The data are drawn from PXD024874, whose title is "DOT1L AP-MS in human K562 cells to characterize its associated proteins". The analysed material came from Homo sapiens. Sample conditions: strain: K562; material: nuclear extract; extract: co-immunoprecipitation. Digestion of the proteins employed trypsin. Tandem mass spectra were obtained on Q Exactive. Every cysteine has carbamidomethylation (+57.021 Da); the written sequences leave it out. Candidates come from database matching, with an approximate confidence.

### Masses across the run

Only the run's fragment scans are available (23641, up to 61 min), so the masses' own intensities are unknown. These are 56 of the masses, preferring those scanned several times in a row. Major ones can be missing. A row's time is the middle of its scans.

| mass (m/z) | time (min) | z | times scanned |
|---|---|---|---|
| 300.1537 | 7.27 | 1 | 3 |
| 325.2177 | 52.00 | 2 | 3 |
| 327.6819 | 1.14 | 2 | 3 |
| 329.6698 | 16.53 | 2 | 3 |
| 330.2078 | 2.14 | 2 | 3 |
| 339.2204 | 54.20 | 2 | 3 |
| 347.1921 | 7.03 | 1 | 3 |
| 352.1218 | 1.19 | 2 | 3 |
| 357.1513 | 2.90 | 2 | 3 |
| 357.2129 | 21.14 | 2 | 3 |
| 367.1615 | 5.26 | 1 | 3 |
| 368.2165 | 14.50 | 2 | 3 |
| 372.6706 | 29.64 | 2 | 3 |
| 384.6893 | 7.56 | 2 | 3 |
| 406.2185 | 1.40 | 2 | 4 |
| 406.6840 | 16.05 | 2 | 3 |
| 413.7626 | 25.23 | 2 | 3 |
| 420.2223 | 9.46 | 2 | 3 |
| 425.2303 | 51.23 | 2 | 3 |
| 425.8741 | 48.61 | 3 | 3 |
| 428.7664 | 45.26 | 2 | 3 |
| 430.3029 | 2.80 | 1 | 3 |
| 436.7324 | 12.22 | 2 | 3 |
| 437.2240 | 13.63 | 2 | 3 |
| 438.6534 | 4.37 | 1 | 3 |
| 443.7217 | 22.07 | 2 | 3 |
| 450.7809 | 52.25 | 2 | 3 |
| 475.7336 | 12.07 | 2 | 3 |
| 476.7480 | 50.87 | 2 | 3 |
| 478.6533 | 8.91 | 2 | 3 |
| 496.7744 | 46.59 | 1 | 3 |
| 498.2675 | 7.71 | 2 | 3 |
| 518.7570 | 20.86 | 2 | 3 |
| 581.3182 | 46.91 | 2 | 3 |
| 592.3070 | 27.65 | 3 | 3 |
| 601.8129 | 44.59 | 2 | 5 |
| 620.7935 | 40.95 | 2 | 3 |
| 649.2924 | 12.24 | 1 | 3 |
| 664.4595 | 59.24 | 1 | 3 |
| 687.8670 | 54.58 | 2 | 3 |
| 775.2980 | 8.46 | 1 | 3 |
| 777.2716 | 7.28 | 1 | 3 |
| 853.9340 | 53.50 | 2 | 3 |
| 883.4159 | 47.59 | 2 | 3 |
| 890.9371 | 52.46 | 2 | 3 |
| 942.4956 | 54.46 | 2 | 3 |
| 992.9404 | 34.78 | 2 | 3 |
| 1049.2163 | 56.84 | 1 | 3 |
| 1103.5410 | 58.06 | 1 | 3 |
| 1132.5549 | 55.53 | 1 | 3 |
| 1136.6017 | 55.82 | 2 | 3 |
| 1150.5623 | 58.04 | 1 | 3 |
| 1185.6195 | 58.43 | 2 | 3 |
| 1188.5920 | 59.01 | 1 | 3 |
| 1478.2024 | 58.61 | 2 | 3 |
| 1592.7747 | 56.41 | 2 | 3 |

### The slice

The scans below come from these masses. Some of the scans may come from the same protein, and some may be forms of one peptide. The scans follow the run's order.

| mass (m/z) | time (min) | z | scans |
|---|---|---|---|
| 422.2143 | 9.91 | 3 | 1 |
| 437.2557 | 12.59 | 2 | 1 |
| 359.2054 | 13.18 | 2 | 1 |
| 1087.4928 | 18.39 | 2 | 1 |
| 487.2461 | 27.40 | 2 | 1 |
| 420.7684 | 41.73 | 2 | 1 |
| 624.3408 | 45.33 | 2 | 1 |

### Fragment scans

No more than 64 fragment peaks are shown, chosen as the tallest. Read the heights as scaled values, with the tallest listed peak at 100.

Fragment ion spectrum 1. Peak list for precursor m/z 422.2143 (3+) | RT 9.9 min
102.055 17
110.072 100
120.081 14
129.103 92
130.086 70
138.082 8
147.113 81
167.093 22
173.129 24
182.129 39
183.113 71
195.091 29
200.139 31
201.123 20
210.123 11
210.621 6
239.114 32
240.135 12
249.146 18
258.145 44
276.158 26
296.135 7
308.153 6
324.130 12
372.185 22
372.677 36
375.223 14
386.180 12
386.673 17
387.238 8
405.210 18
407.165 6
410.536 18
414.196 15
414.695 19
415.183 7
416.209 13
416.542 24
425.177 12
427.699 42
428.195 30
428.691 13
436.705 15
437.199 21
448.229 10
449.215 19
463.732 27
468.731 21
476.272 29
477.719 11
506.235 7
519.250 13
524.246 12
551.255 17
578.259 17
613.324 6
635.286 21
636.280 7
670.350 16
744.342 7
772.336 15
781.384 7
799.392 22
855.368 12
Interpreted peaks: [(147.113, "y1 +K"), (276.158, "y2 +E"), (375.223, "y3 +V"), (476.272, "y4 +T"), (613.324, "y5 +H"), (670.350, "y6 +G"), (799.392, "y7 +E"), (468.731, "y8^2 +H"), (519.250, "y9^2 +T"), (129.103, "y1-H2O"), (130.086, "y1-NH3"), (258.145, "y2-H2O"), (781.384, "y7-H2O"), (210.123, "b2-H2O"), (448.229, "b4-H2O"), (449.215, "b4-NH3"), (578.259, "b5-NH3"), (635.286, "b6-NH3"), (772.336, "b7-NH3"), (386.180, "b7-H2O^2"), (386.673, "b7-NH3^2"), (436.705, "b8-H2O^2"), (437.199, "b8-NH3^2"), (551.255, "b10-NH3^2"), (200.139, "a2"), (416.209, "precursor-H2O^3"), (416.542, "precursor-NH3^3"), (173.129, "VT-CO internal"), (183.113, "VT-H2O internal"), (201.123, "VT internal"), (239.114, "TH internal"), (296.135, "GHT internal"), (324.130, "HEG internal"), (425.177, "THEG internal"), (102.055, "E immonium"), (110.072, "H immonium")]
Rank 1: QVTHEGHTVEK
Certainty: 99%

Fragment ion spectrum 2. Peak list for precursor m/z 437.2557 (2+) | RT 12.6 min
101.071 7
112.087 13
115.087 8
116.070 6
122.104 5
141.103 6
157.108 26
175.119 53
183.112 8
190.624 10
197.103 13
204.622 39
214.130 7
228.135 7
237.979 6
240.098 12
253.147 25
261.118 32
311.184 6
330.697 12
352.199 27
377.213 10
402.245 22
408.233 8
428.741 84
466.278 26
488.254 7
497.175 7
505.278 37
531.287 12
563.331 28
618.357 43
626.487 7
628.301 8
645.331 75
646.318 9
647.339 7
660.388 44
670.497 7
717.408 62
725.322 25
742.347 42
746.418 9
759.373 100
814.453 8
Interpreted peaks: [(175.119, "y1 +R"), (466.278, "y4 +PPP"), (563.331, "y5 +P"), (660.388, "y6 +P"), (330.697, "y6^2"), (717.408, "y7 +G"), (214.130, "b2 +RG"), (311.184, "b3 +P"), (408.233, "b4 +P"), (204.622, "b4^2"), (253.147, "b5^2 +P"), (157.108, "y1-H2O"), (352.199, "y3-NH3"), (197.103, "b2-NH3"), (488.254, "b5-NH3"), (428.741, "precursor-NH3^2"), (112.087, "R-NH3 immonium")]
Rank 1: RGPPPPPR
Certainty: 99%

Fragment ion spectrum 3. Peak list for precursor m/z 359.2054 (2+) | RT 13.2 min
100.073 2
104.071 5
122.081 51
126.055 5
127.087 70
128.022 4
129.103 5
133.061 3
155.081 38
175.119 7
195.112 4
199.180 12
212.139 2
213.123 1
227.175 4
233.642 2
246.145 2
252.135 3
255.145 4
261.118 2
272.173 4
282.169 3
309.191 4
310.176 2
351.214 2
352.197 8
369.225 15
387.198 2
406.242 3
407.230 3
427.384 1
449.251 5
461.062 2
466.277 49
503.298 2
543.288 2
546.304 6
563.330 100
Compared with scan 2, the neutral mass is about 156.10 Da lighter. Shared peaks include that scan's y1, y4 and y5. Shifted by that mass: scan 2's b3 to 155.081 (b2 here), b4 to 252.135 (b3 here).
Interpreted peaks: [(175.119, "y1 +R"), (272.173, "y2 +P"), (369.225, "y3 +P"), (466.277, "y4 +P"), (233.642, "y4^2"), (563.330, "y5 +P"), (282.169, "y5^2"), (155.081, "b2 +GP"), (252.135, "b3 +P"), (543.288, "b6 +PPP"), (255.145, "y2-NH3"), (351.214, "y3-H2O"), (352.197, "y3-NH3"), (449.251, "y4-NH3"), (546.304, "y5-NH3"), (127.087, "a2"), (195.112, "PP internal")]
Rank 1: GPPPPPR
Certainty: 98%

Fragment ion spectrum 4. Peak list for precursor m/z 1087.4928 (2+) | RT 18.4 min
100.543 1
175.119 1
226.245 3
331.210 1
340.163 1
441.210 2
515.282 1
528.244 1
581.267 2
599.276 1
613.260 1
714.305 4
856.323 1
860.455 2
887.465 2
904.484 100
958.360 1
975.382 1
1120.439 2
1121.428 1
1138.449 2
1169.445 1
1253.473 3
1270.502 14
Interpreted peaks: [(441.210, "b4"), (528.244, "b5 +S"), (599.276, "b6 +A"), (714.305, "b7 +D"), (975.382, "b9 +CT"), (1138.449, "b10 +Y"), (581.267, "b6-H2O"), (856.323, "b8-H2O"), (958.360, "b9-NH3"), (1120.439, "b10-H2O"), (1121.428, "b10-NH3"), (340.163, "PQN internal"), (613.260, "PQNSAD internal")]
Rank 1: TPQNSADCTYNLSSTLTLTS
Certainty: 90%

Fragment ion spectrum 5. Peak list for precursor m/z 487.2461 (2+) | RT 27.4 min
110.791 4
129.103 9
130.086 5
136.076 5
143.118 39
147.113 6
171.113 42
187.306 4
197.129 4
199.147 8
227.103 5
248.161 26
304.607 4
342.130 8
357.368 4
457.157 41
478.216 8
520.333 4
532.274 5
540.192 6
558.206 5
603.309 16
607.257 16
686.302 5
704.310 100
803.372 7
Interpreted peaks: [(147.113, "y1 +K"), (248.161, "y2 +T"), (478.216, "y4 +DD"), (607.257, "y5 +E"), (704.310, "y6 +P"), (803.372, "y7 +V"), (171.113, "b2 +GL"), (129.103, "y1-H2O"), (130.086, "y1-NH3"), (686.302, "y6-H2O"), (143.118, "a2"), (197.129, "VP internal"), (227.103, "PE internal"), (342.130, "PED internal"), (457.157, "PEDD internal"), (558.206, "PEDDT internal")]
Rank 1: GLVPEDDTK
Certainty: 99%

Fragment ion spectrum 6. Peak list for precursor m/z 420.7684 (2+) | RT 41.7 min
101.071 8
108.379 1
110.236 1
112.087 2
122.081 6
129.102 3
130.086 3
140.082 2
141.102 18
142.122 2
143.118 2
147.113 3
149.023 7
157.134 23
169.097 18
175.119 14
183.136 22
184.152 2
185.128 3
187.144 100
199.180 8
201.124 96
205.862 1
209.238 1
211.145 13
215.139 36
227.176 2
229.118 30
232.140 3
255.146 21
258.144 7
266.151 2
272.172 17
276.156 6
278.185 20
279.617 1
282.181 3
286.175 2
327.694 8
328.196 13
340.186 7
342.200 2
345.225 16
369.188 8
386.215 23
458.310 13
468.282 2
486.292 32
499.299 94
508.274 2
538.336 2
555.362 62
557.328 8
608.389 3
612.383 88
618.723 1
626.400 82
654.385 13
Interpreted peaks: [(175.119, "y1 +R"), (232.140, "y2 +G"), (345.225, "y3 +I"), (458.310, "y4 +I"), (555.362, "y5 +P"), (278.185, "y5^2"), (626.400, "y6 +A"), (215.139, "b2 +TI"), (286.175, "b3 +A"), (328.196, "y3-NH3"), (538.336, "y5-NH3"), (187.144, "a2"), (282.181, "IAP internal"), (112.087, "R-NH3 immonium")]
Rank 1: TIAPIIGR
Certainty: 99%

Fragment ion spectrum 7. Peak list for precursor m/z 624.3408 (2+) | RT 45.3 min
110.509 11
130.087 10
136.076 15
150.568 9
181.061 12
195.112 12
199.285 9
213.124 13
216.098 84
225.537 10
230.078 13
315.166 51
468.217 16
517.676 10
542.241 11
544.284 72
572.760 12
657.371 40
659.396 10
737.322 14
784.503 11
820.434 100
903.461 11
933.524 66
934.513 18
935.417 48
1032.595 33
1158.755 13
Interpreted peaks: [(544.284, "y5"), (657.371, "y6 +L"), (820.434, "y7 +Y"), (933.524, "y8 +L"), (1032.595, "y9 +V"), (216.098, "b2 +SQ"), (315.166, "b3 +V"), (136.076, "Y immonium")]
Rank 1: SQVLYLPGQSR
Certainty: 99%

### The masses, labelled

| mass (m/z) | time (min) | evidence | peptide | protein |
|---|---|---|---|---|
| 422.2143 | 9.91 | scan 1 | QVTHEGHTVEK | - |
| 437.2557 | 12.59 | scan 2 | RGPPPPPR | RBMX (or a close relative) |
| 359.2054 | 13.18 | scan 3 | GPPPPPR | RBMX (or a close relative) |
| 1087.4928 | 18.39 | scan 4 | TPQNSADCTYNLSSTLTLTS | - |
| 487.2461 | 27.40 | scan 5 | GLVPEDDTK | SF3A1 |
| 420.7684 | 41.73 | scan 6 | TIAPIIGR | CDC5L |
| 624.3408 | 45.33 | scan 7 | SQVLYLPGQSR | CDC5L |

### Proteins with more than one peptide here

- Scans 2 and 3: 2 peptides of RNA-binding motif protein, X chromosome (RBMX, P38159). These scans cover residues 94-101 of its 391 residues. Each could also come from a close relative.
- Scans 6 and 7: 2 peptides of Cell division cycle 5-like protein (CDC5L, Q99459). These scans cover residues 84-91 and 666-676 of its 802 residues.